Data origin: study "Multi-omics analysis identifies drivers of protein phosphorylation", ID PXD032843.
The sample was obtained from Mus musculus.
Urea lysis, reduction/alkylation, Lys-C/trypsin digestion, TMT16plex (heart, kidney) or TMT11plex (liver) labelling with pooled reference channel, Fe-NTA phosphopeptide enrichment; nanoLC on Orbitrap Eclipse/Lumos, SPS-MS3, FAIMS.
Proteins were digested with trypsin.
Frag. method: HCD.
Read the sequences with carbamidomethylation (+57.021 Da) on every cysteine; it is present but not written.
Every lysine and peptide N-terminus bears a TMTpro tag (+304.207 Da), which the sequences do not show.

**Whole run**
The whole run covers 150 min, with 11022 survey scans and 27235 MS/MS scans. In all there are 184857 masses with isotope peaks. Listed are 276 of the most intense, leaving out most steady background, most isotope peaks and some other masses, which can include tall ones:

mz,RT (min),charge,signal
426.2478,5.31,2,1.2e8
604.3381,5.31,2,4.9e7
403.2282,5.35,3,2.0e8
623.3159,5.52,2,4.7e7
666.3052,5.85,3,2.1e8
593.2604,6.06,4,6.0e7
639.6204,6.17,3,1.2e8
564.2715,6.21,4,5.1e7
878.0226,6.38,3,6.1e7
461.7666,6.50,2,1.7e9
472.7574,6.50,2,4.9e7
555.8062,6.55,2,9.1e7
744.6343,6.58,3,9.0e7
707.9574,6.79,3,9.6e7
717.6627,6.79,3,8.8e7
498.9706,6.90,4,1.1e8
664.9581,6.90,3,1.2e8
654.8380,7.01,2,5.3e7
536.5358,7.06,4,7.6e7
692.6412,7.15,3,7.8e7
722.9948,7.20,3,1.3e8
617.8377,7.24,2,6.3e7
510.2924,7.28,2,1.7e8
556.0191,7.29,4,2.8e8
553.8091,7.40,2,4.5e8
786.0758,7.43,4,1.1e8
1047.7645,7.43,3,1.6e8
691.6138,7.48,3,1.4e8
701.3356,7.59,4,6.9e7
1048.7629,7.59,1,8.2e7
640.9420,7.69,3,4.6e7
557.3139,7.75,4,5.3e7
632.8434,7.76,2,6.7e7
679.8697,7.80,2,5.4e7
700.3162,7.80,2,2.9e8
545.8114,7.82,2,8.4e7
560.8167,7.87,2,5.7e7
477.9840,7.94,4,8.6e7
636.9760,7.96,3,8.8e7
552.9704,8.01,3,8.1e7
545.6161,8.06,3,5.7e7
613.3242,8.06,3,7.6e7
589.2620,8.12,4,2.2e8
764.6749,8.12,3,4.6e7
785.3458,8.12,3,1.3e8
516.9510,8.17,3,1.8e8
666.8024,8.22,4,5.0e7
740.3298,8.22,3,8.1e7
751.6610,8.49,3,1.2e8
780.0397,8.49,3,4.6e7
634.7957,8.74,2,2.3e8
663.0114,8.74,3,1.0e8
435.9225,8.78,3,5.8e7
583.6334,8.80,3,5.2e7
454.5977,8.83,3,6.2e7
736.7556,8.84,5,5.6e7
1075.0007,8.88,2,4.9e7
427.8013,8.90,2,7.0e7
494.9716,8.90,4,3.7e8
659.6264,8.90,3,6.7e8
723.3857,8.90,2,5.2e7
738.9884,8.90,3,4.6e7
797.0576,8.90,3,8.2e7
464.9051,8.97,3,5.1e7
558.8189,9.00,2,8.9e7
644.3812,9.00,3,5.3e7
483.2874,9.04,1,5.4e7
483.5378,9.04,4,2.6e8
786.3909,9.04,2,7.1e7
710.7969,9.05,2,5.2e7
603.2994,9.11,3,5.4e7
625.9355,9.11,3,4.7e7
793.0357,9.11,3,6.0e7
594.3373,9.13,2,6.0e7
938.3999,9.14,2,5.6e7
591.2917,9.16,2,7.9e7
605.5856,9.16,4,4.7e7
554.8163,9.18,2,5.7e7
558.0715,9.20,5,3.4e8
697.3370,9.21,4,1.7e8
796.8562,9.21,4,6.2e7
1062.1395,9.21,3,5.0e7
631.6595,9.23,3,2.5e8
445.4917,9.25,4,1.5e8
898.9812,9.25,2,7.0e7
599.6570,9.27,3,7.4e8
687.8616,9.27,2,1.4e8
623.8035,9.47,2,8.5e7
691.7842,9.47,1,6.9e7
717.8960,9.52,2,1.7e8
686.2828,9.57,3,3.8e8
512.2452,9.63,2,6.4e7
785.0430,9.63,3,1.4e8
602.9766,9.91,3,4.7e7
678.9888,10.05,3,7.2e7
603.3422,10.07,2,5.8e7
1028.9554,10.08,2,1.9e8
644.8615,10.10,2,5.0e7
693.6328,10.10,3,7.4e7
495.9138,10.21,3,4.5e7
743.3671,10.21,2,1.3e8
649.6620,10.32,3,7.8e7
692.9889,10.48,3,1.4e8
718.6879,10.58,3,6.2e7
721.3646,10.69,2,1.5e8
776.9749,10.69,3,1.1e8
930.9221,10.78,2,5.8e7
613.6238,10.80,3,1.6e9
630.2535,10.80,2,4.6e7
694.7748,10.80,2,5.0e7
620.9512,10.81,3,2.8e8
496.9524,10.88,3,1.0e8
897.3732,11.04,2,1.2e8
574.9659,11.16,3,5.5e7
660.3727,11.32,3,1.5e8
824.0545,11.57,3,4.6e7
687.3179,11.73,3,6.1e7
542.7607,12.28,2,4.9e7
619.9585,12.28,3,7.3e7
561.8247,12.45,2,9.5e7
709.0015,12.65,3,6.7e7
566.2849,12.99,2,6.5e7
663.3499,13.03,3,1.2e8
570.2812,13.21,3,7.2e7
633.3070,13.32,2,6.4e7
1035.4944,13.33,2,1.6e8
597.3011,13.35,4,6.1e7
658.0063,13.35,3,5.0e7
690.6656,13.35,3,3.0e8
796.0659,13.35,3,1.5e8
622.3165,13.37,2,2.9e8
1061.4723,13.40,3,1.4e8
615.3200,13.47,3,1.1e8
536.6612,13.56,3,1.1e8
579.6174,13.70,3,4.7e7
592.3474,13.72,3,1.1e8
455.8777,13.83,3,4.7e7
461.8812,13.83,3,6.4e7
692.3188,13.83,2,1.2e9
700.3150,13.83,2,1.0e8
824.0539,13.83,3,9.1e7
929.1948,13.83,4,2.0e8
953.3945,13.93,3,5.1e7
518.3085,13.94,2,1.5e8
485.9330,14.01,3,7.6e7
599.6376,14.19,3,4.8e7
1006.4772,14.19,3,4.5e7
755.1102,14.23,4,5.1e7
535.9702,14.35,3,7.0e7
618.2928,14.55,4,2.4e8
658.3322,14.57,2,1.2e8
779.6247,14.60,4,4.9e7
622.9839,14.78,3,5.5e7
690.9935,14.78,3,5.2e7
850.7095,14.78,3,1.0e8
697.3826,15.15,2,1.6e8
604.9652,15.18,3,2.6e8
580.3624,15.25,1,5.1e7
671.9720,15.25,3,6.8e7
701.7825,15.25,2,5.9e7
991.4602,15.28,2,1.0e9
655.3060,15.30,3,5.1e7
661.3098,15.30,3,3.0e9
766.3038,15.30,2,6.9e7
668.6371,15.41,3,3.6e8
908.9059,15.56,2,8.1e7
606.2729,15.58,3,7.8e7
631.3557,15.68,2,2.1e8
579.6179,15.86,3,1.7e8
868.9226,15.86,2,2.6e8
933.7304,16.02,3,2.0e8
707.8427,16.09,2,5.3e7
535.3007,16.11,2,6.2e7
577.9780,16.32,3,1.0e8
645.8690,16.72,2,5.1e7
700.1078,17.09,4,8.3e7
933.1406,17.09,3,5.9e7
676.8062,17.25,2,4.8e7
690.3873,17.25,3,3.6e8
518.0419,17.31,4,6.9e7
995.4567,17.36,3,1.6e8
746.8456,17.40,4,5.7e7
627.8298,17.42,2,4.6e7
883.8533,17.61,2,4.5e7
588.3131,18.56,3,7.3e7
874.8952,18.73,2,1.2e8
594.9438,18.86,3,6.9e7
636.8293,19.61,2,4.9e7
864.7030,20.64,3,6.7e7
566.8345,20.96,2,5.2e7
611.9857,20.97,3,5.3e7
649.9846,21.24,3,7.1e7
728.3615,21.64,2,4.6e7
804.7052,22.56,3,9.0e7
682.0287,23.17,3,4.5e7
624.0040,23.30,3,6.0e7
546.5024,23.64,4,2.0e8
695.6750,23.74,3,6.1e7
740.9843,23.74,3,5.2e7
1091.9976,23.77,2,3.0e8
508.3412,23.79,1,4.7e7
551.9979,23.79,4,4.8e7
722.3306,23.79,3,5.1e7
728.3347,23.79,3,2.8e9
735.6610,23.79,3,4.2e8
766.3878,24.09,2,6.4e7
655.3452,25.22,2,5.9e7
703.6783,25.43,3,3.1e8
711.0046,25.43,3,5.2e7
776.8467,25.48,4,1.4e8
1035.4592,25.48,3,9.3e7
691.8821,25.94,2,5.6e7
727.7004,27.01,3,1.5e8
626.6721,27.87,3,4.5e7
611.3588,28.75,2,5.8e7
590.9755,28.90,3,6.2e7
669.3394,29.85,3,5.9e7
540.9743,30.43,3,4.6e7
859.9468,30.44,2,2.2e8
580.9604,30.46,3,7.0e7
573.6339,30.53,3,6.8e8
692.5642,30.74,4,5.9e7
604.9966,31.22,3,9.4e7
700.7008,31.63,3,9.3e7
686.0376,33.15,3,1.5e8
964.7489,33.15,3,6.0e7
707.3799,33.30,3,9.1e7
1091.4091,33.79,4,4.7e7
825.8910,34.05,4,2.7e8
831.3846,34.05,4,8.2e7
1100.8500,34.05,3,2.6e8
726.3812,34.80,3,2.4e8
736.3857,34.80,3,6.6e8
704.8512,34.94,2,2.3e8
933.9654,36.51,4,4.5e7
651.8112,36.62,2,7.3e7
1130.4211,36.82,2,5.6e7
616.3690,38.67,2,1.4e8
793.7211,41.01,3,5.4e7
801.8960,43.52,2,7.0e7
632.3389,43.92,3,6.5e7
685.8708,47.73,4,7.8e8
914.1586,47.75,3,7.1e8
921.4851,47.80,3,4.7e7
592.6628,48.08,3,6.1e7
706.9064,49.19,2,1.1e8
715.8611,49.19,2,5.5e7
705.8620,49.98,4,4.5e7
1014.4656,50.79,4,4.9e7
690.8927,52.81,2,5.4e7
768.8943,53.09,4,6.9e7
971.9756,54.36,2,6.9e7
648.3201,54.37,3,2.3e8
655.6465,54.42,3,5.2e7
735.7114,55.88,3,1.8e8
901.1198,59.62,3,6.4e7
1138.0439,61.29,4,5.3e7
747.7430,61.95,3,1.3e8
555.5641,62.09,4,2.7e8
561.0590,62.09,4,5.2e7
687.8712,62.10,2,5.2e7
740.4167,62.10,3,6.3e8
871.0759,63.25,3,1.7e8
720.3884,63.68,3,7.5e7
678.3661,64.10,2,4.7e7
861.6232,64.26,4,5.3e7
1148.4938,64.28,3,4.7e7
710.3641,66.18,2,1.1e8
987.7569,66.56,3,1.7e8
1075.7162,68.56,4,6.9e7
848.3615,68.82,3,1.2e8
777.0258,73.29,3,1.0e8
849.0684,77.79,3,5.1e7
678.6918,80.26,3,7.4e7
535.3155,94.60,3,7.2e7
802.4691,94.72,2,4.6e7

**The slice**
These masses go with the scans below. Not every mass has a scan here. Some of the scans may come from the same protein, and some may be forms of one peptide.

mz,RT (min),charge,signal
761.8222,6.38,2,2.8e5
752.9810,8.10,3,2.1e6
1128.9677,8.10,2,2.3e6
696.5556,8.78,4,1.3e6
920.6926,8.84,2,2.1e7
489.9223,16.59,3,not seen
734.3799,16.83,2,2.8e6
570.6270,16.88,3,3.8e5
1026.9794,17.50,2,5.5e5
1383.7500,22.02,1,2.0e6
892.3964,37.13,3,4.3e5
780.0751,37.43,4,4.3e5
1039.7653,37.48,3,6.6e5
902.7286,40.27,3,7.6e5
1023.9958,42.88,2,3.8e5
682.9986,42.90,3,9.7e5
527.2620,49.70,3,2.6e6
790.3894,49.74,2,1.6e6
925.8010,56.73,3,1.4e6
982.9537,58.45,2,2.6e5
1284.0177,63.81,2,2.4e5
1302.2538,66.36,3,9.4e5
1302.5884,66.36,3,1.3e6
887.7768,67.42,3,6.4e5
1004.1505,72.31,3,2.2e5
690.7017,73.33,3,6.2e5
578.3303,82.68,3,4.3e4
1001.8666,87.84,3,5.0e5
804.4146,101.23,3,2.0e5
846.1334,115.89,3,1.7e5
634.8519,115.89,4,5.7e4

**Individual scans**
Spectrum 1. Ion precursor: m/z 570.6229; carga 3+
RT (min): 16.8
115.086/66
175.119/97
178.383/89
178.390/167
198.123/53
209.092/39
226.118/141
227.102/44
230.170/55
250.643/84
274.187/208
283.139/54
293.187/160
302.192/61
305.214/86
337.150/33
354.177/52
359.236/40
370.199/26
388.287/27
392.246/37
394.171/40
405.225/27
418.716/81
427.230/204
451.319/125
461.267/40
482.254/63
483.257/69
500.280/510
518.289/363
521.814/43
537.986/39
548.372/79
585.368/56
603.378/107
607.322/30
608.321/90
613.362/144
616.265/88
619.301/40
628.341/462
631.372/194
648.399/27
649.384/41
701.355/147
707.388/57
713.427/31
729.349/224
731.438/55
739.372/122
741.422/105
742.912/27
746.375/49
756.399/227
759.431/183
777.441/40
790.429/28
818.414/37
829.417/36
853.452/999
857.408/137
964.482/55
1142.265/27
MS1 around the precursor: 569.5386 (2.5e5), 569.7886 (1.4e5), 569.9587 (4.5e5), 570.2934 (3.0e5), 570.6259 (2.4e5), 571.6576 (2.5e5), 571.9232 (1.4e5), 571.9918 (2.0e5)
Labelled peaks: {"175.119": "y1", "274.187": "y2", "500.280": "y4", "250.643": "y4^2", "628.341": "y6", "756.399": "y7", "853.452": "y8", "427.230": "y8^2", "392.246": "b1", "616.265": "b3", "729.349": "b4", "857.408": "b5", "483.257": "y4-NH3", "739.372": "y7-NH3", "418.716": "y8-NH3^2", "964.482": "y9-NH3", "461.267": "b2-H3PO4", "518.289": "b3-H3PO4", "631.372": "b4-H3PO4", "759.431": "b5-H3PO4", "701.355": "a4", "829.417": "a5", "198.123": "int QP-CO", "209.092": "int PE-H2O", "226.118": "int QP", "227.102": "int PE", "283.139": "int PQG", "354.177": "int QPQ", "305.214": "whole tag"}
Assignment: SS[Phospho]GLQPQGAPEVR - probable
Source protein: Kinesin family member 13B (Kif13b, A0A286YCV9)

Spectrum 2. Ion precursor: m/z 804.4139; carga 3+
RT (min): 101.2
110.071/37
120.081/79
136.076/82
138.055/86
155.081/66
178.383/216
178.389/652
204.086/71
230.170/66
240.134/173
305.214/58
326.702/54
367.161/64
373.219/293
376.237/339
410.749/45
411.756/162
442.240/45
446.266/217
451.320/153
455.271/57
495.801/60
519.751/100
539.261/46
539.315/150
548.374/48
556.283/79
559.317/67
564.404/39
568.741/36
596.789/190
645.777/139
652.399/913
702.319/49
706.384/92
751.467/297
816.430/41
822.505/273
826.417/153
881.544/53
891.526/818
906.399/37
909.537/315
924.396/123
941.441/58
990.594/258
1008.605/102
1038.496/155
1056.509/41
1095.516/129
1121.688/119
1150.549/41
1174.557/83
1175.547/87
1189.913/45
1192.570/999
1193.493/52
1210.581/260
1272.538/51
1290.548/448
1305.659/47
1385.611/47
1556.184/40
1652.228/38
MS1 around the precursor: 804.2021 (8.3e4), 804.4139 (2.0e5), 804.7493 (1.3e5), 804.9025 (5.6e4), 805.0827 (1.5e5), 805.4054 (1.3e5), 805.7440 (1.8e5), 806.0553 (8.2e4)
Labelled peaks: {"373.219": "y3", "924.396": "y8", "568.741": "y10^2", "1193.493": "y11", "1290.548": "y12", "645.777": "y12^2", "702.319": "y13^2", "539.315": "b2", "652.399": "b3", "751.467": "b4", "822.505": "b5", "909.537": "b6", "1008.605": "b7", "1121.688": "b8", "442.240": "y4-H3PO4", "556.283": "y5-H3PO4", "826.417": "y8-H3PO4", "941.441": "y9-H3PO4", "1038.496": "y10-H3PO4", "519.751": "y10-H3PO4^2", "1095.516": "y11-H3PO4", "1192.570": "y12-H3PO4", "1272.538": "y12-H2O", "596.789": "y12-H3PO4^2", "1305.659": "y13-H3PO4", "1385.611": "y13-H2O", "891.526": "b6-H2O", "990.594": "b7-H2O", "881.544": "a6", "155.081": "int PG", "367.161": "int PGPD", "120.081": "imm(F)", "305.214": "whole tag"}
Assignment: SFLVASVLPGPDGNVNS[Phospho]PTR - confident
Source protein: Pogo transposable element with ZNF domain (Pogz, Q8BZH4)

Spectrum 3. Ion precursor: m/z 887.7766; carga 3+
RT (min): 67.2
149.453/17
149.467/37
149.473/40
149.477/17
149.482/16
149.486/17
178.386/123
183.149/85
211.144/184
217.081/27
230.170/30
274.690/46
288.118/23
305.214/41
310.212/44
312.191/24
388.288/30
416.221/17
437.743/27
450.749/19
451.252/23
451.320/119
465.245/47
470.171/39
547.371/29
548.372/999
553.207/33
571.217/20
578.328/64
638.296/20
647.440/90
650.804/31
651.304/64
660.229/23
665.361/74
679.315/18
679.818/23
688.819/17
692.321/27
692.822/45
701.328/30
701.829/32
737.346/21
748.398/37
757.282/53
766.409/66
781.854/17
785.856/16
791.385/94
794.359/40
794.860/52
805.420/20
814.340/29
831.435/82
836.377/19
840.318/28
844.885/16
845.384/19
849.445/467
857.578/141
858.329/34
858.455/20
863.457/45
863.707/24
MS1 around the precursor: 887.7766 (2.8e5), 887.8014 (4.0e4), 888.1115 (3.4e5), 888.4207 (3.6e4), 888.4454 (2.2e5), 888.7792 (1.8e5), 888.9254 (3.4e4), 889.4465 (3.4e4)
Labelled peaks: {"451.320": "y1", "548.372": "y2", "274.690": "y2^2", "647.440": "y3", "857.578": "y5", "465.245": "b1", "578.328": "b2", "665.361": "b3", "766.409": "b4", "748.398": "b4-H2O", "849.445": "b5-H3PO4", "183.149": "int PL-CO", "211.144": "int PL", "217.081": "int DT", "288.118": "int DTA", "310.212": "int PLV", "312.191": "int TPL", "470.171": "int PPCD", "571.217": "int PPCDT", "660.229": "int PCDTAD", "305.214": "whole tag"}
Assignment: CLSTT[Phospho]PPCDTADTPLVPK - probable
Source protein: RIKEN cDNA 2900026A02 gene (2900026A02Rik, A0A1B0GR85)

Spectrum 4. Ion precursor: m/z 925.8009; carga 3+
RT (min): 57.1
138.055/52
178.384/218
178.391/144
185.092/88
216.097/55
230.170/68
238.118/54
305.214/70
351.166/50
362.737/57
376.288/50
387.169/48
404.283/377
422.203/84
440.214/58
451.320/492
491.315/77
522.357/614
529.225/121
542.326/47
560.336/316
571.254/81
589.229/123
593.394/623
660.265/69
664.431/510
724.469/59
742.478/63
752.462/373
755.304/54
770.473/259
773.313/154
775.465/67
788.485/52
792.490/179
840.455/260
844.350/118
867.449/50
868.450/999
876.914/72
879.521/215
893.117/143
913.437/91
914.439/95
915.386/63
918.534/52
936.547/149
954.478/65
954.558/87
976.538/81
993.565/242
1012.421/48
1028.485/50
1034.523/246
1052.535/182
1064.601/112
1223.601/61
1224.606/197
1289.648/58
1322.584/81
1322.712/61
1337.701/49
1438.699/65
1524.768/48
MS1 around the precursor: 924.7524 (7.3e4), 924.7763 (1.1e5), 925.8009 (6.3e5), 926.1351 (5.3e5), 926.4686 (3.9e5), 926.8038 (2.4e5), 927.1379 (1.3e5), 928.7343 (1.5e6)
Labelled peaks: {"451.320": "y1", "522.357": "y2", "593.394": "y3", "664.431": "y4", "792.490": "y5", "879.521": "y6", "993.565": "y7", "1064.601": "y8", "1337.701": "y11", "954.478": "y17^2", "404.283": "b1", "491.315": "b2", "868.450": "b5", "1052.535": "b7", "1438.699": "b11", "775.465": "y5-NH3", "976.538": "y7-NH3", "560.336": "b3-H3PO4", "770.473": "b5-H3PO4", "954.558": "b7-H3PO4", "1034.523": "b7-H2O", "1289.648": "b10-H2O", "376.288": "a1", "840.455": "a5", "185.092": "int PS", "216.097": "int SQ", "387.169": "int PSAM", "440.214": "int PSPSA", "571.254": "int PSPSAM", "589.229": "int PSAMSD", "305.214": "whole tag"}
Assignment: VSS[Phospho]PLPSPSAMSDAANSQAAAK - confident
Source protein: Transcriptional repressor p66-beta (Gatad2b, Q8VHR5)

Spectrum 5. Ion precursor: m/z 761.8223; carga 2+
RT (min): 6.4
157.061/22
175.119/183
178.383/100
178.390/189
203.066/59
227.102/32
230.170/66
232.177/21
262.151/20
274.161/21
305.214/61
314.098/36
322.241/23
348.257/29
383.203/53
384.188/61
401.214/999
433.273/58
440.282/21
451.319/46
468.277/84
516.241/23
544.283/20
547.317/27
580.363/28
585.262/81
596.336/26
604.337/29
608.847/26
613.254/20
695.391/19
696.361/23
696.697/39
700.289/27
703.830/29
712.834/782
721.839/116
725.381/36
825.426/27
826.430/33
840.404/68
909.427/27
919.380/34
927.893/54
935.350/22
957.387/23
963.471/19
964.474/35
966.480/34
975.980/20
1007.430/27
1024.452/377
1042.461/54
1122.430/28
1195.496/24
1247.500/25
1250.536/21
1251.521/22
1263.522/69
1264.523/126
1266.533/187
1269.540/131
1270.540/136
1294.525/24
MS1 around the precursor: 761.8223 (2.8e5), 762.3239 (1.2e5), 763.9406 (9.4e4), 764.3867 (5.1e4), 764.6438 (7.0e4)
Labelled peaks: {"175.119": "y1", "401.214": "y3", "516.241": "y4", "468.277": "b1", "596.336": "b2", "725.381": "b3", "840.404": "b4", "1122.430": "b6", "383.203": "y3-H2O", "384.188": "y3-NH3", "585.262": "y5-H3PO4", "700.289": "y6-H3PO4", "957.387": "y8-H3PO4", "909.427": "b5-H3PO4", "1024.452": "b6-H3PO4", "440.282": "a1", "712.834": "prec-H3PO4^2", "227.102": "int PE", "305.214": "whole tag"}
Assignment: YQEDS[Phospho]DPER - confident
Source protein: RNA demethylase ALKBH5 (Alkbh5, Q3TSG4)

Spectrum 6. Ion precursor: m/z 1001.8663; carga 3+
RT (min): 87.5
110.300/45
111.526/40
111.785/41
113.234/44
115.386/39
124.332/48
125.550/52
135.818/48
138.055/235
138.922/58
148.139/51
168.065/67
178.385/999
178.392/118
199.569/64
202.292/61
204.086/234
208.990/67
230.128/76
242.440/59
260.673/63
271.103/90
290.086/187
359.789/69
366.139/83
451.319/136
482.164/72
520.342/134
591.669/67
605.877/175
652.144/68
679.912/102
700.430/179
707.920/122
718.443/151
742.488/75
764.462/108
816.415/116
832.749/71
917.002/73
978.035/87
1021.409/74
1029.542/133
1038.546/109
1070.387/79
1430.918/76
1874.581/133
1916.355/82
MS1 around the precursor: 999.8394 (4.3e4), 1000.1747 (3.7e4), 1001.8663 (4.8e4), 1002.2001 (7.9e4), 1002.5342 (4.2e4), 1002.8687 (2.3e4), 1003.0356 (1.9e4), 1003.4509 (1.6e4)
Labelled peaks: nothing assigned
Assignment: no reliable match

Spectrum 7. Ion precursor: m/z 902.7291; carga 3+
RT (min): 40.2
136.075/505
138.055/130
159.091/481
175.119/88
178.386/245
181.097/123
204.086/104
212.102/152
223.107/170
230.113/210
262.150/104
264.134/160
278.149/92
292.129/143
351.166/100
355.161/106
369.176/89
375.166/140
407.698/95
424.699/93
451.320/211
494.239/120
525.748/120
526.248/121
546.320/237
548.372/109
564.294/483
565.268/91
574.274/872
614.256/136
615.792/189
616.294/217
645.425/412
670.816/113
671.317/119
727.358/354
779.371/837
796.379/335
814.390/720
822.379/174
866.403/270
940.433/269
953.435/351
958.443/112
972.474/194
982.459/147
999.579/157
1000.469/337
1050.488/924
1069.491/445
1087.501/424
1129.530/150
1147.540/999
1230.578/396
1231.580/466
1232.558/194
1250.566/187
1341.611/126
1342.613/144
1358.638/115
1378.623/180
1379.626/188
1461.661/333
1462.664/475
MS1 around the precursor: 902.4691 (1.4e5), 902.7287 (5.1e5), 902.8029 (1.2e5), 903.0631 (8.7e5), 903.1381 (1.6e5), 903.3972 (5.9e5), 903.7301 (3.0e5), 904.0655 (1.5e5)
Labelled peaks: {"175.119": "y1", "262.150": "y2", "494.239": "y4", "779.371": "y7", "866.403": "y8", "953.435": "y9", "1050.488": "y10", "525.748": "y10^2", "1147.540": "y11", "574.274": "y11^2", "564.294": "b3", "727.358": "b4", "814.390": "b5", "1000.469": "b6", "1087.501": "b7", "1250.566": "b8", "1378.623": "b9", "424.699": "y8-H2O^2", "1129.530": "y11-H2O", "565.268": "y11-H2O^2", "1230.578": "y12-H3PO4", "615.792": "y12-H3PO4^2", "1358.638": "y13-H3PO4", "796.379": "b5-H2O", "982.459": "b6-H2O", "1069.491": "b7-H2O", "1232.558": "b8-H2O", "1461.661": "b10-H3PO4", "972.474": "a6", "264.134": "int YQ-CO", "292.129": "int YQ", "369.176": "int PPSS", "136.075": "imm(Y)", "159.091": "imm(W)", "526.248": "y10^2 13C", "616.294": "y12-H3PO4^2 13C", "1231.580": "y12-H3PO4 13C", "1379.626": "b9 13C", "1462.664": "b10-H3PO4 13C"}
Assignment: GSDYSWSYQT[Phospho]PPSSPSTTMSR - confident
Source protein: Protein MTSS 1 (Mtss1, Q8R1S4)

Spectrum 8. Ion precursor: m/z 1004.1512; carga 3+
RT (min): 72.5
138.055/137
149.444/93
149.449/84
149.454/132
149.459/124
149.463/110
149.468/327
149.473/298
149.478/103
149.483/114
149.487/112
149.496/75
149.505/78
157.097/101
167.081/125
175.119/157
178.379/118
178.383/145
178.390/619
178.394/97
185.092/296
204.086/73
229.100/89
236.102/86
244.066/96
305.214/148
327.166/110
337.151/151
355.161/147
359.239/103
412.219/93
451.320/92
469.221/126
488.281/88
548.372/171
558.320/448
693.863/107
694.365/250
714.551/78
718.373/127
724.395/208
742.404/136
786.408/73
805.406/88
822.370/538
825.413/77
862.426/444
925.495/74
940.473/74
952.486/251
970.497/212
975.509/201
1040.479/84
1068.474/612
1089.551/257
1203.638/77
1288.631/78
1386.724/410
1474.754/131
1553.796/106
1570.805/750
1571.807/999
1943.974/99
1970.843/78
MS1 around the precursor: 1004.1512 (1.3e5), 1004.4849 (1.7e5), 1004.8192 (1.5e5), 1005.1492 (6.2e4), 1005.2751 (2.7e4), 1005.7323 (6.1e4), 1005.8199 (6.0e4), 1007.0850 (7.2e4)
Labelled peaks: {"175.119": "y1", "359.239": "y3", "488.281": "y4", "718.373": "y6", "805.406": "y7", "862.426": "y8", "975.509": "y9", "1089.551": "y10", "1386.724": "y13", "693.863": "y13^2", "1570.805": "y15", "1068.474": "b7", "558.320": "b3-H3PO4", "742.404": "b5-H3PO4", "822.370": "b5-H2O", "970.497": "b7-H3PO4", "1040.479": "a7", "412.219": "int PSLN", "305.214": "whole tag", "1571.807": "y15 13C"}
Assignment: PSS[Phospho]PSPMPSSTPSPSLNLGSTEEAIR - likely; PS[Phospho]SPSPMPSSTPSPSLNLGSTEEAIR - unlikely; PSSPS[Phospho]PMPSSTPSPSLNLGSTEEAIR - unlikely
Same sequence; the site is what is uncertain.
Source protein: Caveolae-associated protein 2 (Cavin2, Q63918)

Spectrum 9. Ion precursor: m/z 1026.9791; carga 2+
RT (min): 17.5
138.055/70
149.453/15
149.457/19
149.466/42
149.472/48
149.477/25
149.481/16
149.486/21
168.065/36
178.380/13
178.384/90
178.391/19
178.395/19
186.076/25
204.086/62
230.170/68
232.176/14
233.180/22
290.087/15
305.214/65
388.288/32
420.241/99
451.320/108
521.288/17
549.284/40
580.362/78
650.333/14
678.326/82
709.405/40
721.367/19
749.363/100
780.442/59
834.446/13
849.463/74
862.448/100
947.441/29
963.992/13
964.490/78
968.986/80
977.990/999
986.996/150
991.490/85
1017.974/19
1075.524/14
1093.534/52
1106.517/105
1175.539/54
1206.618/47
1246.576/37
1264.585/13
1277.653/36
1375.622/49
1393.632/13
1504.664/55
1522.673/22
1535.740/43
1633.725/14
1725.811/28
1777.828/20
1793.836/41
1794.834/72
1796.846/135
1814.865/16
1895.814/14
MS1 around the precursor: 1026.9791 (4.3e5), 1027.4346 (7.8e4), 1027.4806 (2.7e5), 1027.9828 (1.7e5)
Labelled peaks: {"451.320": "y1", "580.362": "y2", "709.405": "y3", "780.442": "y4", "947.441": "y5", "1375.622": "y9", "1504.664": "y10", "1633.725": "y11", "420.241": "b1", "549.284": "b2", "678.326": "b3", "749.363": "b4", "862.448": "b5", "991.490": "b6", "1106.517": "b7", "849.463": "y5-H3PO4", "964.490": "y6-H3PO4", "1093.534": "y7-H3PO4", "1206.618": "y8-H3PO4", "1277.653": "y9-H3PO4", "1535.740": "y11-H3PO4", "1175.539": "b8-H3PO4", "1246.576": "b9-H3PO4", "521.288": "a2", "650.333": "a3", "721.367": "a4", "834.446": "a5", "977.990": "prec-H3PO4^2", "1017.974": "prec-H2O^2", "305.214": "whole tag"}
Assignment: DEEALEDS[Phospho]AEEK - confident
Source protein: Caveolae-associated protein 2 (Cavin2, Q63918)

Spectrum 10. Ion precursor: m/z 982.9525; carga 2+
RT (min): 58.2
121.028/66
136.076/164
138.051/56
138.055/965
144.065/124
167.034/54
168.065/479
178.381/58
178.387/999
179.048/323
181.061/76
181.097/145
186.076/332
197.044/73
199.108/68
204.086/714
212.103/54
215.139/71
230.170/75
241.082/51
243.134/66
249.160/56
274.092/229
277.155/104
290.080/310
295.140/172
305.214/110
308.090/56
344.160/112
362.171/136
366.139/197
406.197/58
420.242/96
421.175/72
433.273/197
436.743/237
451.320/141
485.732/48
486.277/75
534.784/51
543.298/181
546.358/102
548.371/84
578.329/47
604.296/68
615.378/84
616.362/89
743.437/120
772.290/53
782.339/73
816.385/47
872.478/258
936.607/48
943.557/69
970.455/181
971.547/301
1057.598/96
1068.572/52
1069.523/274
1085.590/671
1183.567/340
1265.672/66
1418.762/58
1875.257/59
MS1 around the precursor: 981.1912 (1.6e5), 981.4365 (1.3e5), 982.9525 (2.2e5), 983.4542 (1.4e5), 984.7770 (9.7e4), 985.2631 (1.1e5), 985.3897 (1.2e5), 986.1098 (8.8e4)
Labelled peaks: {"179.048": "y1", "308.090": "y2", "421.175": "y3", "782.339": "y6", "433.273": "b1", "546.358": "b2", "970.455": "b5", "1069.523": "b6", "1183.567": "b7", "290.080": "y2-H2O", "615.378": "b3-H3PO4", "743.437": "b4-H3PO4", "872.478": "b5-H3PO4", "971.547": "b6-H3PO4", "1085.590": "b7-H3PO4", "344.160": "int PTY-H2O", "362.171": "int PTY", "406.197": "int YLE", "604.296": "int PTYLE", "136.076": "imm(Y)", "305.214": "whole tag"}
Assignment: QLS[Phospho]QEVNPTYLEC - confident
Source protein: RIKEN cDNA 2900026A02 gene (2900026A02Rik, A0A1B0GR85)

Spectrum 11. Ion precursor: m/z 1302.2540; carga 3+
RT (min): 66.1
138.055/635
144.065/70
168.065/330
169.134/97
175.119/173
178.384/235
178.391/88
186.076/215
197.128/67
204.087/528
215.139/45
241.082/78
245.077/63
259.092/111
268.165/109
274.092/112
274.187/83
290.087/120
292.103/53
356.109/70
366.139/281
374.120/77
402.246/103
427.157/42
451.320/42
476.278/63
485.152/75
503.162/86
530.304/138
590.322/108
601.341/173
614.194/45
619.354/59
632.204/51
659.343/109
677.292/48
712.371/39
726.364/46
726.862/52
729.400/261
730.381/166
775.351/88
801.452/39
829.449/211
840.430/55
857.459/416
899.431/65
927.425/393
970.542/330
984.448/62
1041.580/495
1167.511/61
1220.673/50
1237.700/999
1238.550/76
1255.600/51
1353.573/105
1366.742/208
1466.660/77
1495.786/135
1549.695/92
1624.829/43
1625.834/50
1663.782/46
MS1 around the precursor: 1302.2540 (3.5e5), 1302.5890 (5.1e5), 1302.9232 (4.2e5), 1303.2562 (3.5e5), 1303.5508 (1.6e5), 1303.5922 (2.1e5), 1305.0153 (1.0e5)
Labelled peaks: {"175.119": "y1", "274.187": "y2", "402.246": "y3", "530.304": "y4", "601.341": "y5", "729.400": "y6", "857.459": "y7", "970.542": "y8", "1041.580": "y9", "1237.700": "y11", "619.354": "y11^2", "1366.742": "y12", "1495.786": "y13", "1624.829": "y14", "476.278": "b2", "590.322": "b3", "927.425": "b6", "984.448": "b7", "712.371": "y6-NH3", "840.430": "y7-NH3", "1220.673": "y11-NH3", "659.343": "b4-H3PO4", "730.381": "b5-H3PO4", "829.449": "b6-H3PO4", "1167.511": "b9-H3PO4", "1238.550": "b10-H3PO4", "1353.573": "b11-H3PO4", "1466.660": "b12-H3PO4", "899.431": "a6", "169.134": "int PV-CO", "197.128": "int PV", "215.139": "int LT", "241.082": "int EE-H2O", "245.077": "int ED", "259.092": "int EE", "268.165": "int PVA", "356.109": "int EED-H2O", "374.120": "int EED", "503.162": "int EEDE", "1625.834": "y14 13C"}
Assignment: GNNS[Phospho]AVGS[Phospho]NADLTIEEDEEEEPVALQQAQQVR - confident
Source protein: Caveolae-associated protein 2 (Cavin2, Q63918)

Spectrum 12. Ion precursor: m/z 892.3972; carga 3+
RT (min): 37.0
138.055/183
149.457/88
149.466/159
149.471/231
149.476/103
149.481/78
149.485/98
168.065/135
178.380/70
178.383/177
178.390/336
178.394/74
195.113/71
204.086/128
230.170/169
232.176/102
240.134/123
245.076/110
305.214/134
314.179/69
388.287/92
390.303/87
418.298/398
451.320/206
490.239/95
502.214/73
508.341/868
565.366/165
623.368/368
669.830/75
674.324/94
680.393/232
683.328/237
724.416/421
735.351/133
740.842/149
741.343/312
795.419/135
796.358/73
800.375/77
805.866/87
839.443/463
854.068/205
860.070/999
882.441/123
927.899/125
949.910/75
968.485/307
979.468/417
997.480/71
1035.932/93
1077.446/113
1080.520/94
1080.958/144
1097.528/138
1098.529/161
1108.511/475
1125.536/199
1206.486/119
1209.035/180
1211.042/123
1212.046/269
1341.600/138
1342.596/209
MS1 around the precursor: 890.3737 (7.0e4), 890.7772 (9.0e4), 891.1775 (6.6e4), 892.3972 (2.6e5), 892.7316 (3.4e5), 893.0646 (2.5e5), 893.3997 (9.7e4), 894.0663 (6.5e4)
Labelled peaks: {"451.320": "y1", "418.298": "b1", "1077.446": "b6", "740.842": "y11-NH3^2", "979.468": "b6-H3PO4", "1080.520": "b7-H3PO4", "390.303": "a1", "305.214": "whole tag"}
Assignment: LACT[Phospho]SCTFATS[Phospho]VGDAM[Oxidation]AK - unlikely; LACTSCTFAT[Phospho]S[Phospho]VGDAM[Oxidation]AK - unlikely; LACT[Phospho]SCTFAT[Phospho]SVGDAM[Oxidation]AK - unlikely; LACTS[Phospho]CTFATS[Phospho]VGDAM[Oxidation]AK - unlikely
Same sequence; the site is what is uncertain.
Source protein: Pogo transposable element with ZNF domain (Pogz, Q8BZH4), if the peptide is right

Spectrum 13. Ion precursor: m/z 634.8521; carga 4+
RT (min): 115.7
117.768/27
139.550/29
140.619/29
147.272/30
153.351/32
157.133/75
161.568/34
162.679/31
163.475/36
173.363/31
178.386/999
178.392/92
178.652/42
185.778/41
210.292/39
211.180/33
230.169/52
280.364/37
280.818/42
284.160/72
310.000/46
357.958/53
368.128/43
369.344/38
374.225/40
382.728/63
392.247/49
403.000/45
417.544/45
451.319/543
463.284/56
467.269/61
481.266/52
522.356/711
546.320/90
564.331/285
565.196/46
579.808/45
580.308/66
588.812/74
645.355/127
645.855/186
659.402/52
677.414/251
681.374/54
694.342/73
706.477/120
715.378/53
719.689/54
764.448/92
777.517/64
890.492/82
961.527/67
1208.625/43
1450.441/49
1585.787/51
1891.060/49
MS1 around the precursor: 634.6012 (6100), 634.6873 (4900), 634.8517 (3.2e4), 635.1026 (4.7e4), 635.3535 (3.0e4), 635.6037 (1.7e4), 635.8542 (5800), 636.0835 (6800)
Labelled peaks: {"451.319": "y1", "522.356": "y2", "706.477": "y4", "777.517": "y5", "392.247": "b1", "463.284": "b2", "564.331": "b3", "677.414": "b4", "764.448": "b5", "546.320": "b3-H2O", "659.402": "b4-H2O", "890.492": "b7-H3PO4", "961.527": "b8-H3PO4"}
Assignment: SATISGS[Phospho]ATNLASLTAALAK - probable
Source protein: Kinesin family member 13B (Kif13b, A0A286YCV9)

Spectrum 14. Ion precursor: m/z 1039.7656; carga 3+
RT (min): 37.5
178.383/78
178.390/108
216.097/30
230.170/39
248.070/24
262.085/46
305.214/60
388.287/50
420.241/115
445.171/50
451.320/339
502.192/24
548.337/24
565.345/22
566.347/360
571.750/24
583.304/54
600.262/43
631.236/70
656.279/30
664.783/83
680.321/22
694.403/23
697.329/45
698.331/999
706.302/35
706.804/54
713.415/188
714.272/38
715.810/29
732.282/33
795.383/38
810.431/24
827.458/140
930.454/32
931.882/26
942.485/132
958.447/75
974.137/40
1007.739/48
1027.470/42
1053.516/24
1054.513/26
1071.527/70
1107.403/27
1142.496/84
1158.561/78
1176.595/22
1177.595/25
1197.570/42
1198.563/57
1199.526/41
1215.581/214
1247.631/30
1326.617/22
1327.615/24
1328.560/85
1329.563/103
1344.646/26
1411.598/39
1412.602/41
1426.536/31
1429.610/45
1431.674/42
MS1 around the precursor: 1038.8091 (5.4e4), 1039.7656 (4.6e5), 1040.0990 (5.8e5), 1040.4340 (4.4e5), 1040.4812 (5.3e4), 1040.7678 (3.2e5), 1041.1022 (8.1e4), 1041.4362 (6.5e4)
Labelled peaks: {"451.320": "y1", "566.347": "y2", "713.415": "y3", "827.458": "y4", "942.485": "y5", "1071.527": "y6", "1158.561": "y7", "1215.581": "y8", "420.241": "b1", "583.304": "b2", "698.331": "b3", "795.383": "b4", "958.447": "b5", "1426.536": "b9", "548.337": "y2-H2O", "810.431": "y4-NH3", "1053.516": "y6-H2O", "1197.570": "y8-H2O", "1198.563": "y8-NH3", "1326.617": "y9-NH3", "680.321": "b3-H2O", "1027.470": "b6-H3PO4", "1142.496": "b7-H3PO4", "1199.526": "b8-H3PO4", "1328.560": "b9-H3PO4", "1429.610": "b10-H3PO4", "930.454": "a5", "216.097": "int SQ", "248.070": "int CS", "262.085": "int TC", "305.214": "whole tag", "1054.513": "y6-H2O 13C", "1327.615": "y9-NH3 13C", "1329.563": "b9-H3PO4 13C"}
Assignment: DYDPYS[Phospho]DGETCSQGSEDNFDK - confident
Source protein: Zinc finger CCCH domain-containing protein 8 (Zc3h8, Q9JJ48)

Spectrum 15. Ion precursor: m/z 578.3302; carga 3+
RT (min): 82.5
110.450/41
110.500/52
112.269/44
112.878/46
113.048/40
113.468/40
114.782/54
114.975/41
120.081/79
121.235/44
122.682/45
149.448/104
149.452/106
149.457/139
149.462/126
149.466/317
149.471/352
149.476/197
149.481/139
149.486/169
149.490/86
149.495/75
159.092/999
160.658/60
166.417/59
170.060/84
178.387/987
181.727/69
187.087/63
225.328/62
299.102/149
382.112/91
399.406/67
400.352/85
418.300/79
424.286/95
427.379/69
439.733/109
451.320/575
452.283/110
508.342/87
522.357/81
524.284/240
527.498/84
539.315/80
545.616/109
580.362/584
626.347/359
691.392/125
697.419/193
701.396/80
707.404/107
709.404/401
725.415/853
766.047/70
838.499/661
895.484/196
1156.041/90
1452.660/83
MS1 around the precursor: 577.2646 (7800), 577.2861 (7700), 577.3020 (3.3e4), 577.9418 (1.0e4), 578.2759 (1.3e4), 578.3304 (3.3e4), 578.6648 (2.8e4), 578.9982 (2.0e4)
Labelled peaks: {"451.320": "y1", "580.362": "y2", "709.404": "y3", "895.484": "y4", "452.283": "b1", "539.315": "b2", "626.347": "b3", "725.415": "b4", "838.499": "b5", "691.392": "y3-H2O", "439.733": "y4-NH3^2", "707.404": "b4-H2O", "424.286": "a1", "697.419": "a4", "120.081": "imm(F)", "159.092": "imm(W)"}
Assignment: FSSVLWEEK - confident
Source protein: Dehydrogenase/reductase SDR family member 4 (Dhrs4, Q99LB2)

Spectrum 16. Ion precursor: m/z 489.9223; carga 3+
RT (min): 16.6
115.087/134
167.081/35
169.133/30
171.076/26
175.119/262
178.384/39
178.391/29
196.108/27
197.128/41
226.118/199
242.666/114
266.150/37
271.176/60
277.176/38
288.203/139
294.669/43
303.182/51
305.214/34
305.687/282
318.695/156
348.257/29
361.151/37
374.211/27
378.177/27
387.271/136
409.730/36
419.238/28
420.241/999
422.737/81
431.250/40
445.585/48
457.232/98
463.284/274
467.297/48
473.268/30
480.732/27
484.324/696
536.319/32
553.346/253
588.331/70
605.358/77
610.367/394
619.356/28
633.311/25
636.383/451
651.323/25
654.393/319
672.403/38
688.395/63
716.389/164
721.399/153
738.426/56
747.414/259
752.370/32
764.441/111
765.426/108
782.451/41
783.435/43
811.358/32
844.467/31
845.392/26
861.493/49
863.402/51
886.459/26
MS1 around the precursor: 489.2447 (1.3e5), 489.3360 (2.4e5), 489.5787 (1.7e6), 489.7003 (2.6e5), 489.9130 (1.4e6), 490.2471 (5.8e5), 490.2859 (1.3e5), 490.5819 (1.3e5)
Labelled peaks: {"175.119": "y1", "288.203": "y2", "387.271": "y3", "484.324": "y4", "242.666": "y4^2", "651.323": "y5", "752.370": "y6", "420.241": "b1", "588.331": "b3", "716.389": "b4", "271.176": "y2-NH3", "467.297": "y4-NH3", "553.346": "y5-H3PO4", "633.311": "y5-H2O", "277.176": "y5-H3PO4^2", "654.393": "y6-H3PO4", "782.451": "y7-H3PO4", "863.402": "y7-NH3", "480.732": "y8-NH3^2", "473.268": "b2-H2O", "886.459": "b6-H3PO4", "463.284": "a2", "688.395": "a4", "169.133": "int PV-CO", "197.128": "int PV", "226.118": "int PQ", "305.214": "whole tag"}
Assignment: DAPQTS[Phospho]PVLR - confident
Source protein: RIKEN cDNA 2900026A02 gene (2900026A02Rik, A0A1B0GR85)

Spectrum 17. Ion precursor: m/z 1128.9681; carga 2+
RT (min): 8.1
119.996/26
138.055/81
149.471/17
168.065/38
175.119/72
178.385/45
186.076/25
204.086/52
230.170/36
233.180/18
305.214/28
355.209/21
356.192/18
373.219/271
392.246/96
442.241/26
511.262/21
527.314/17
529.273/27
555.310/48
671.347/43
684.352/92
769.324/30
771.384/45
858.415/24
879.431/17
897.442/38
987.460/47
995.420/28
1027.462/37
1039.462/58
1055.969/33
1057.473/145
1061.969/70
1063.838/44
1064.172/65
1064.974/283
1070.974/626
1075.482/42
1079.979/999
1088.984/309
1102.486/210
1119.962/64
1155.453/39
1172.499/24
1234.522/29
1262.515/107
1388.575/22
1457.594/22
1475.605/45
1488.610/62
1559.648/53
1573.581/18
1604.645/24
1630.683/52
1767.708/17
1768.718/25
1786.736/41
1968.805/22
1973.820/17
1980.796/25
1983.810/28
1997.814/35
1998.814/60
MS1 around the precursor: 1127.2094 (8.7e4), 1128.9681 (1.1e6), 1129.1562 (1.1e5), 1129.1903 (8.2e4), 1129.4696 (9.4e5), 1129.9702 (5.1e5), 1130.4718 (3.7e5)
Labelled peaks: {"175.119": "y1", "373.219": "y3", "769.324": "y7", "995.420": "y9", "1155.453": "y10", "1573.581": "y14", "392.246": "b1", "555.310": "b2", "684.352": "b3", "771.384": "b4", "858.415": "b5", "987.460": "b6", "1102.486": "b7", "1262.515": "b8", "1488.610": "b10", "1559.648": "b11", "1630.683": "b12", "355.209": "y3-H2O", "356.192": "y3-NH3", "442.241": "y4-H3PO4", "529.273": "y5-H3PO4", "671.347": "y7-H3PO4", "897.442": "y9-H3PO4", "1057.473": "y10-H3PO4", "1172.499": "y11-H3PO4", "1388.575": "y13-H3PO4", "1475.605": "y14-H3PO4", "1604.645": "y15-H3PO4", "1767.708": "y16-H3PO4", "1786.736": "b14-H3PO4", "527.314": "a2", "1234.522": "a8", "1079.979": "prec-H3PO4^2", "1119.962": "prec-H2O^2", "305.214": "whole tag", "1768.718": "y16-H3PO4 13C"}
Assignment: SYESSEDCPEAASS[Phospho]PTR - probable
Source protein: RNA demethylase ALKBH5 (Alkbh5, Q3TSG4)

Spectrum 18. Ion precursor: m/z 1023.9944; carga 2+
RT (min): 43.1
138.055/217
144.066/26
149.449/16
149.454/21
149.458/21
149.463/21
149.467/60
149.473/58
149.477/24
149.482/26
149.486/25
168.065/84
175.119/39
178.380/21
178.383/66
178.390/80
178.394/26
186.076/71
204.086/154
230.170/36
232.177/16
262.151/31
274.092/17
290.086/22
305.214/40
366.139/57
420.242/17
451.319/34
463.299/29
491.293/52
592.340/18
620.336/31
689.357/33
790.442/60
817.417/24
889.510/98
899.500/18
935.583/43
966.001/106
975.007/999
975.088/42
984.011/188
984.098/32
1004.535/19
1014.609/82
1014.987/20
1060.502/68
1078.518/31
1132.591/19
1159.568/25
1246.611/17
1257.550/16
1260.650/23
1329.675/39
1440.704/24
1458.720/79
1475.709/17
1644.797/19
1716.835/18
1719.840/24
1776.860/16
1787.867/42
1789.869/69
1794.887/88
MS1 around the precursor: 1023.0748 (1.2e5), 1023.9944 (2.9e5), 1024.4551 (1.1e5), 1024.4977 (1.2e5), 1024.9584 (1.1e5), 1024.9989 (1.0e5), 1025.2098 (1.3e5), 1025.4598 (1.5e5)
Labelled peaks: {"175.119": "y1", "262.151": "y2", "790.442": "y7", "889.510": "y8", "1004.535": "y9", "1132.591": "y10", "1260.650": "y11", "491.293": "b1", "620.336": "b2", "1257.550": "b7", "1329.675": "y12-H3PO4", "1458.720": "y13-H3PO4", "689.357": "b3-H3PO4", "817.417": "b4-H3PO4", "1060.502": "b6-H3PO4", "1159.568": "b7-H3PO4", "1246.611": "b8-H3PO4", "1475.709": "b10-H3PO4", "463.299": "a1", "592.340": "a2", "975.007": "prec-H3PO4^2", "1014.987": "prec-H2O^2", "305.214": "whole tag"}
Assignment: WES[Phospho]QQDVSQTLVSR - confident
Source protein: Kinesin family member 13B (Kif13b, A0A286YCV9)

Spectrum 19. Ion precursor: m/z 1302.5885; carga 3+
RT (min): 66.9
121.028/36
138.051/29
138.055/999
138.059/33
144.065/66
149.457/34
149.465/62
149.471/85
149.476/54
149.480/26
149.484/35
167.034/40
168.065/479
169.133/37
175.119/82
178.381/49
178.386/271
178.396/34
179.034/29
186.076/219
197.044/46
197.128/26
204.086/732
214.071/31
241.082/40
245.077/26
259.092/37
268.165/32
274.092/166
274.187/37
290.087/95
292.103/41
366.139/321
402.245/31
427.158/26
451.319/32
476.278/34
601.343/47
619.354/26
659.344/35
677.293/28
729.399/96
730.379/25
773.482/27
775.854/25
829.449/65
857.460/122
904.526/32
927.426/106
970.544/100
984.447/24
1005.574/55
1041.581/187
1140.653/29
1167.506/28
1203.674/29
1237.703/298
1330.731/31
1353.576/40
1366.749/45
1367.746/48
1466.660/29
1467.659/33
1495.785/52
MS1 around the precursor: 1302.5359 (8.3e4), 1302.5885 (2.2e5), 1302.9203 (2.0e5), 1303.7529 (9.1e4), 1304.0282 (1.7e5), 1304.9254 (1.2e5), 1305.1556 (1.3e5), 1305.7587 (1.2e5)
Labelled peaks: {"175.119": "y1", "274.187": "y2", "402.245": "y3", "601.343": "y5", "729.399": "y6", "857.460": "y7", "970.544": "y8", "1041.581": "y9", "1140.653": "y10", "1237.703": "y11", "619.354": "y11^2", "1366.749": "y12", "1495.785": "y13", "476.278": "b2", "927.426": "b6", "984.447": "b7", "659.344": "b4-H3PO4", "730.379": "b5-H3PO4", "829.449": "b6-H3PO4", "1167.506": "b9-H3PO4", "1353.576": "b11-H3PO4", "1466.660": "b12-H3PO4", "268.165": "int PVA", "1367.746": "y12 13C", "1467.659": "b12-H3PO4 13C"}
Assignment: GNNS[Phospho]AVGS[Phospho]NADLTIEEDEEEEPVALQQAQQVR at M+1 - confident
Source protein: Caveolae-associated protein 2 (Cavin2, Q63918)

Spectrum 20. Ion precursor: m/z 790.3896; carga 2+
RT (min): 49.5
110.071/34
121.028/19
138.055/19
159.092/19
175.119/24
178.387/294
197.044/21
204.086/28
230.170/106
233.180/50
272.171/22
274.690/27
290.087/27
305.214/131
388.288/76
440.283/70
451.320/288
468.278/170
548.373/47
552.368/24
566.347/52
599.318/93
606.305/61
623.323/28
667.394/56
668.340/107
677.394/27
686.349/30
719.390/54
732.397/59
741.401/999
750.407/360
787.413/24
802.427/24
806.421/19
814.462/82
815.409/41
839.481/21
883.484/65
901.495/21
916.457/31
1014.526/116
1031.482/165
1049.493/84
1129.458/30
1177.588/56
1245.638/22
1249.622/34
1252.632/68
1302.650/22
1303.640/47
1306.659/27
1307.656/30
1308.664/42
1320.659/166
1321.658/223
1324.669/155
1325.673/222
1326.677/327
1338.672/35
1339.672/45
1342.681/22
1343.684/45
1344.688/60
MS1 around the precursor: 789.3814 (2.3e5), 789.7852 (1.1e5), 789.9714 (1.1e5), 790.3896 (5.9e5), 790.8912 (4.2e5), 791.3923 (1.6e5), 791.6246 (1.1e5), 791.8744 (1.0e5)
Labelled peaks: {"451.320": "y1", "566.347": "y2", "667.394": "y3", "814.462": "y4", "468.278": "b1", "599.318": "b2", "1129.458": "b6", "883.484": "y5-H3PO4", "1014.526": "y6-H3PO4", "668.340": "b3-H3PO4", "815.409": "b4-H3PO4", "916.457": "b5-H3PO4", "1031.482": "b6-H3PO4", "440.283": "a1", "741.401": "prec-H3PO4^2", "305.214": "whole tag"}
Assignment: YMS[Phospho]FTDK - confident
Source protein: Serine/threonine-protein kinase PAK 1 (Pak1, O88643)

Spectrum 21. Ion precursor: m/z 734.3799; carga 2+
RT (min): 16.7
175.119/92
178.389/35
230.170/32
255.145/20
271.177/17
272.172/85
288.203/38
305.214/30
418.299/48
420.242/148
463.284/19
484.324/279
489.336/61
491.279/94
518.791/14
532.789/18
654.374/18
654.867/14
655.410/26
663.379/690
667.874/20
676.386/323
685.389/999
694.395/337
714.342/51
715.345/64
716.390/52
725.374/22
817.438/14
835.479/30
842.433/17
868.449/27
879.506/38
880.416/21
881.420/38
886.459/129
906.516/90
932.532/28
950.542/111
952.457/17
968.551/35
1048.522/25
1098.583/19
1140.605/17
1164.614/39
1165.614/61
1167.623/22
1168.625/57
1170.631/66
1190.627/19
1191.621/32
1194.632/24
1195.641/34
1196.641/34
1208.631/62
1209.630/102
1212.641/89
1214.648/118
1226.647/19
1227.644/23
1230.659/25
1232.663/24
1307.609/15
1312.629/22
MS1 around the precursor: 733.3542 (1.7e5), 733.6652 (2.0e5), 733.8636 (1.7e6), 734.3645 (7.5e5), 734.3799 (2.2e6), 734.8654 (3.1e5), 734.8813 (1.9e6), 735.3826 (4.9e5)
The same neutral mass as scan 16, in a different charge state and at about the same time. The peaks in common include that scan's b1, b4, y1, y2 and y4.
Labelled peaks: {"175.119": "y1", "288.203": "y2", "484.324": "y4", "1048.522": "y9", "420.242": "b1", "491.279": "b2", "716.390": "b4", "817.438": "b5", "271.177": "y2-NH3", "879.506": "y8-H3PO4", "950.542": "y9-H3PO4", "886.459": "b6-H3PO4", "463.284": "a2", "685.389": "prec-H3PO4^2", "725.374": "prec-H2O^2", "305.214": "whole tag"}
Assignment: DAPQTS[Phospho]PVLR - confident
Source protein: RIKEN cDNA 2900026A02 gene (2900026A02Rik, A0A1B0GR85)

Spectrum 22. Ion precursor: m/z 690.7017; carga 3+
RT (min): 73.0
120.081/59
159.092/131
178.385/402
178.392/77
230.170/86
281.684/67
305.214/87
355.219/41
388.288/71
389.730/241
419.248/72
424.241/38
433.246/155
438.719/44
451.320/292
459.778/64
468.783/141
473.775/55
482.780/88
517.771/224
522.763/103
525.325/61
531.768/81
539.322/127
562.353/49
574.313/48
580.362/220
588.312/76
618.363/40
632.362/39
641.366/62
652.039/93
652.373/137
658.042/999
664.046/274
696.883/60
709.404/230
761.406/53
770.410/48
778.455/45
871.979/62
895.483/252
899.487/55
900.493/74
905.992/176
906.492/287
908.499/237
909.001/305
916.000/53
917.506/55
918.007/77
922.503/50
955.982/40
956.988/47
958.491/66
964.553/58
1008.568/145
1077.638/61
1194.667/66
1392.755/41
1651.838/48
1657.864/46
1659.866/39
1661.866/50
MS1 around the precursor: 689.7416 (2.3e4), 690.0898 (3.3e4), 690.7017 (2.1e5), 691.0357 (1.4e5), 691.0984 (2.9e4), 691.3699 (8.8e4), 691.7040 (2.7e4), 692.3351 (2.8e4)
Relative to scan 15, the neutral mass is about 337.11 Da heavier. Recurring here: scan 15's y1, y2 and y4.
Labelled peaks: {"451.320": "y1", "580.362": "y2", "895.483": "y4", "1008.568": "y5", "1194.667": "y7", "281.684": "b2^2", "355.219": "b3^2", "438.719": "b4^2", "531.768": "b6^2", "588.312": "b7^2", "562.353": "y2-H2O", "778.455": "b4-H3PO4", "389.730": "b4-H3PO4^2", "433.246": "b5-H3PO4^2", "964.553": "b6-H3PO4", "482.780": "b6-H3PO4^2", "522.763": "b6-H2O^2", "1077.638": "b7-H3PO4", "539.322": "b7-H3PO4^2", "632.362": "b8-H3PO4^2", "1392.755": "b9-H3PO4", "696.883": "b9-H3PO4^2", "761.406": "b10-H3PO4^2", "658.042": "prec-H3PO4^3", "120.081": "imm(F)", "159.092": "imm(W)", "305.214": "whole tag"}
Assignment: TRFS[Phospho]SVLWEEK - probable; T[Phospho]RFSSVLWEEK - unlikely
Same sequence; the site is what is uncertain.
Source protein: Dehydrogenase/reductase SDR family member 4 (Dhrs4, Q99LB2)

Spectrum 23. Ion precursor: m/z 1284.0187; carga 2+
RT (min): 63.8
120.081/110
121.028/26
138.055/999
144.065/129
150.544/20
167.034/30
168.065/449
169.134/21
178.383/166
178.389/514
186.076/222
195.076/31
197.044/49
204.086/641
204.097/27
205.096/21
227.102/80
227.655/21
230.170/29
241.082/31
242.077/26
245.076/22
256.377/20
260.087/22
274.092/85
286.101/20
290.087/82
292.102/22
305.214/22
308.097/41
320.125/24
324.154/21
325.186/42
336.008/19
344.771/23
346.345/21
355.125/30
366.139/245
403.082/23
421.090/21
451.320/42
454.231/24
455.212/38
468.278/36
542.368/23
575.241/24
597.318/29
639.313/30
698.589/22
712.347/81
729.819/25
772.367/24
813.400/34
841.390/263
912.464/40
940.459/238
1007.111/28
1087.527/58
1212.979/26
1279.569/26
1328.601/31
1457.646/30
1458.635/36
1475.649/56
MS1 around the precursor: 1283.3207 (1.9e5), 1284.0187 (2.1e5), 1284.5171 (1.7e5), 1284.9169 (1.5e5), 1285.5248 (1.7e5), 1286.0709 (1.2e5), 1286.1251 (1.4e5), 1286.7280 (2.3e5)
Labelled peaks: nothing assigned
Assignment: no confident match

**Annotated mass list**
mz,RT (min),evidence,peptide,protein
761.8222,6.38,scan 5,YQEDS[Phospho]DPER,Alkbh5
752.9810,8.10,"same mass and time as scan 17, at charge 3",SYESSEDCPEAASS[Phospho]PTR,Alkbh5
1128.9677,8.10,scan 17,SYESSEDCPEAASS[Phospho]PTR,Alkbh5
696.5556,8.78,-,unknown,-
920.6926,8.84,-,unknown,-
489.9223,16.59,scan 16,DAPQTS[Phospho]PVLR,RIKEN cDNA 2900026A02 gene (A0A1B0GR85)
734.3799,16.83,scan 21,DAPQTS[Phospho]PVLR,RIKEN cDNA 2900026A02 gene (A0A1B0GR85)
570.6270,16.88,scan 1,SS[Phospho]GLQPQGAPEVR,Kif13b
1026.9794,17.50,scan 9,DEEALEDS[Phospho]AEEK,Cavin2
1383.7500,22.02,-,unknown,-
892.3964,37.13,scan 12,LACT[Phospho]SCTFATS[Phospho]VGDAM[Oxidation]AK (only a guess),"Pogz, if the peptide is right"
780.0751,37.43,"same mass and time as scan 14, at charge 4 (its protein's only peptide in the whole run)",DYDPYS[Phospho]DGETCSQGSEDNFDK,Zc3h8 (rests on one peptide)
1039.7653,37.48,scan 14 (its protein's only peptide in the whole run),DYDPYS[Phospho]DGETCSQGSEDNFDK,Zc3h8 (rests on one peptide)
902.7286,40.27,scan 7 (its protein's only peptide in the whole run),GSDYSWSYQT[Phospho]PPSSPSTTMSR,Mtss1 (rests on one peptide)
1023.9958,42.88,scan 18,WES[Phospho]QQDVSQTLVSR,Kif13b
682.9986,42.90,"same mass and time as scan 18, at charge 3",WES[Phospho]QQDVSQTLVSR,Kif13b
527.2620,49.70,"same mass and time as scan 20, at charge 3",YMS[Phospho]FTDK,Pak1
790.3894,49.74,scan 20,YMS[Phospho]FTDK,Pak1
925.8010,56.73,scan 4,VSS[Phospho]PLPSPSAMSDAANSQAAAK,Gatad2b
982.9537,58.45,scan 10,QLS[Phospho]QEVNPTYLEC,RIKEN cDNA 2900026A02 gene (A0A1B0GR85)
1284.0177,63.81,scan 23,unknown,-
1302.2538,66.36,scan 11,GNNS[Phospho]AVGS[Phospho]NADLTIEEDEEEEPVALQQAQQVR,Cavin2
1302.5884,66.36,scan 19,GNNS[Phospho]AVGS[Phospho]NADLTIEEDEEEEPVALQQAQQVR at M+1,Cavin2
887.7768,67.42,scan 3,CLSTT[Phospho]PPCDTADTPLVPK,RIKEN cDNA 2900026A02 gene (A0A1B0GR85)
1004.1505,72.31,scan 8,PSS[Phospho]PSPMPSSTPSPSLNLGSTEEAIR (site uncertain),Cavin2
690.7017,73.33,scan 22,TRFS[Phospho]SVLWEEK (site uncertain),Dhrs4
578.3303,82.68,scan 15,FSSVLWEEK,Dhrs4
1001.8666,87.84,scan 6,unknown,-
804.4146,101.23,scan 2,SFLVASVLPGPDGNVNS[Phospho]PTR,Pogz
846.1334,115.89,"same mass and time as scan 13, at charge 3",SATISGS[Phospho]ATNLASLTAALAK,Kif13b
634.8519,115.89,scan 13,SATISGS[Phospho]ATNLASLTAALAK,Kif13b

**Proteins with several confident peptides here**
- Scans 1, 13 and 18: 3 peptides of Kinesin family member 13B (Kif13b, A0A286YCV9). These scans cover residues 1407-1420, 1798-1810 and 1812-1831 of its 1847 residues.
- Scans 3, 10, 16 and 21: 3 peptides of RIKEN cDNA 2900026A02 gene (2900026A02Rik, A0A1B0GR85). These scans cover residues 631-648, 768-780 and 1127-1136 of its 1767 residues.
- Scans 5 and 17: 2 peptides of RNA demethylase ALKBH5 (Alkbh5, Q3TSG4). These scans cover residues 61-69 and 372-388 of its 395 residues.
- Scans 8, 9, 11 and 19: 3 peptides of Caveolae-associated protein 2 (Cavin2, Q63918). These scans cover residues 23-48, 211-222 and 356-387 of its 418 residues.
- Scans 15 and 22: 2 peptides of Dehydrogenase/reductase SDR family member 4 (Dhrs4, Q99LB2). These scans cover residues 218-228 of its 279 residues.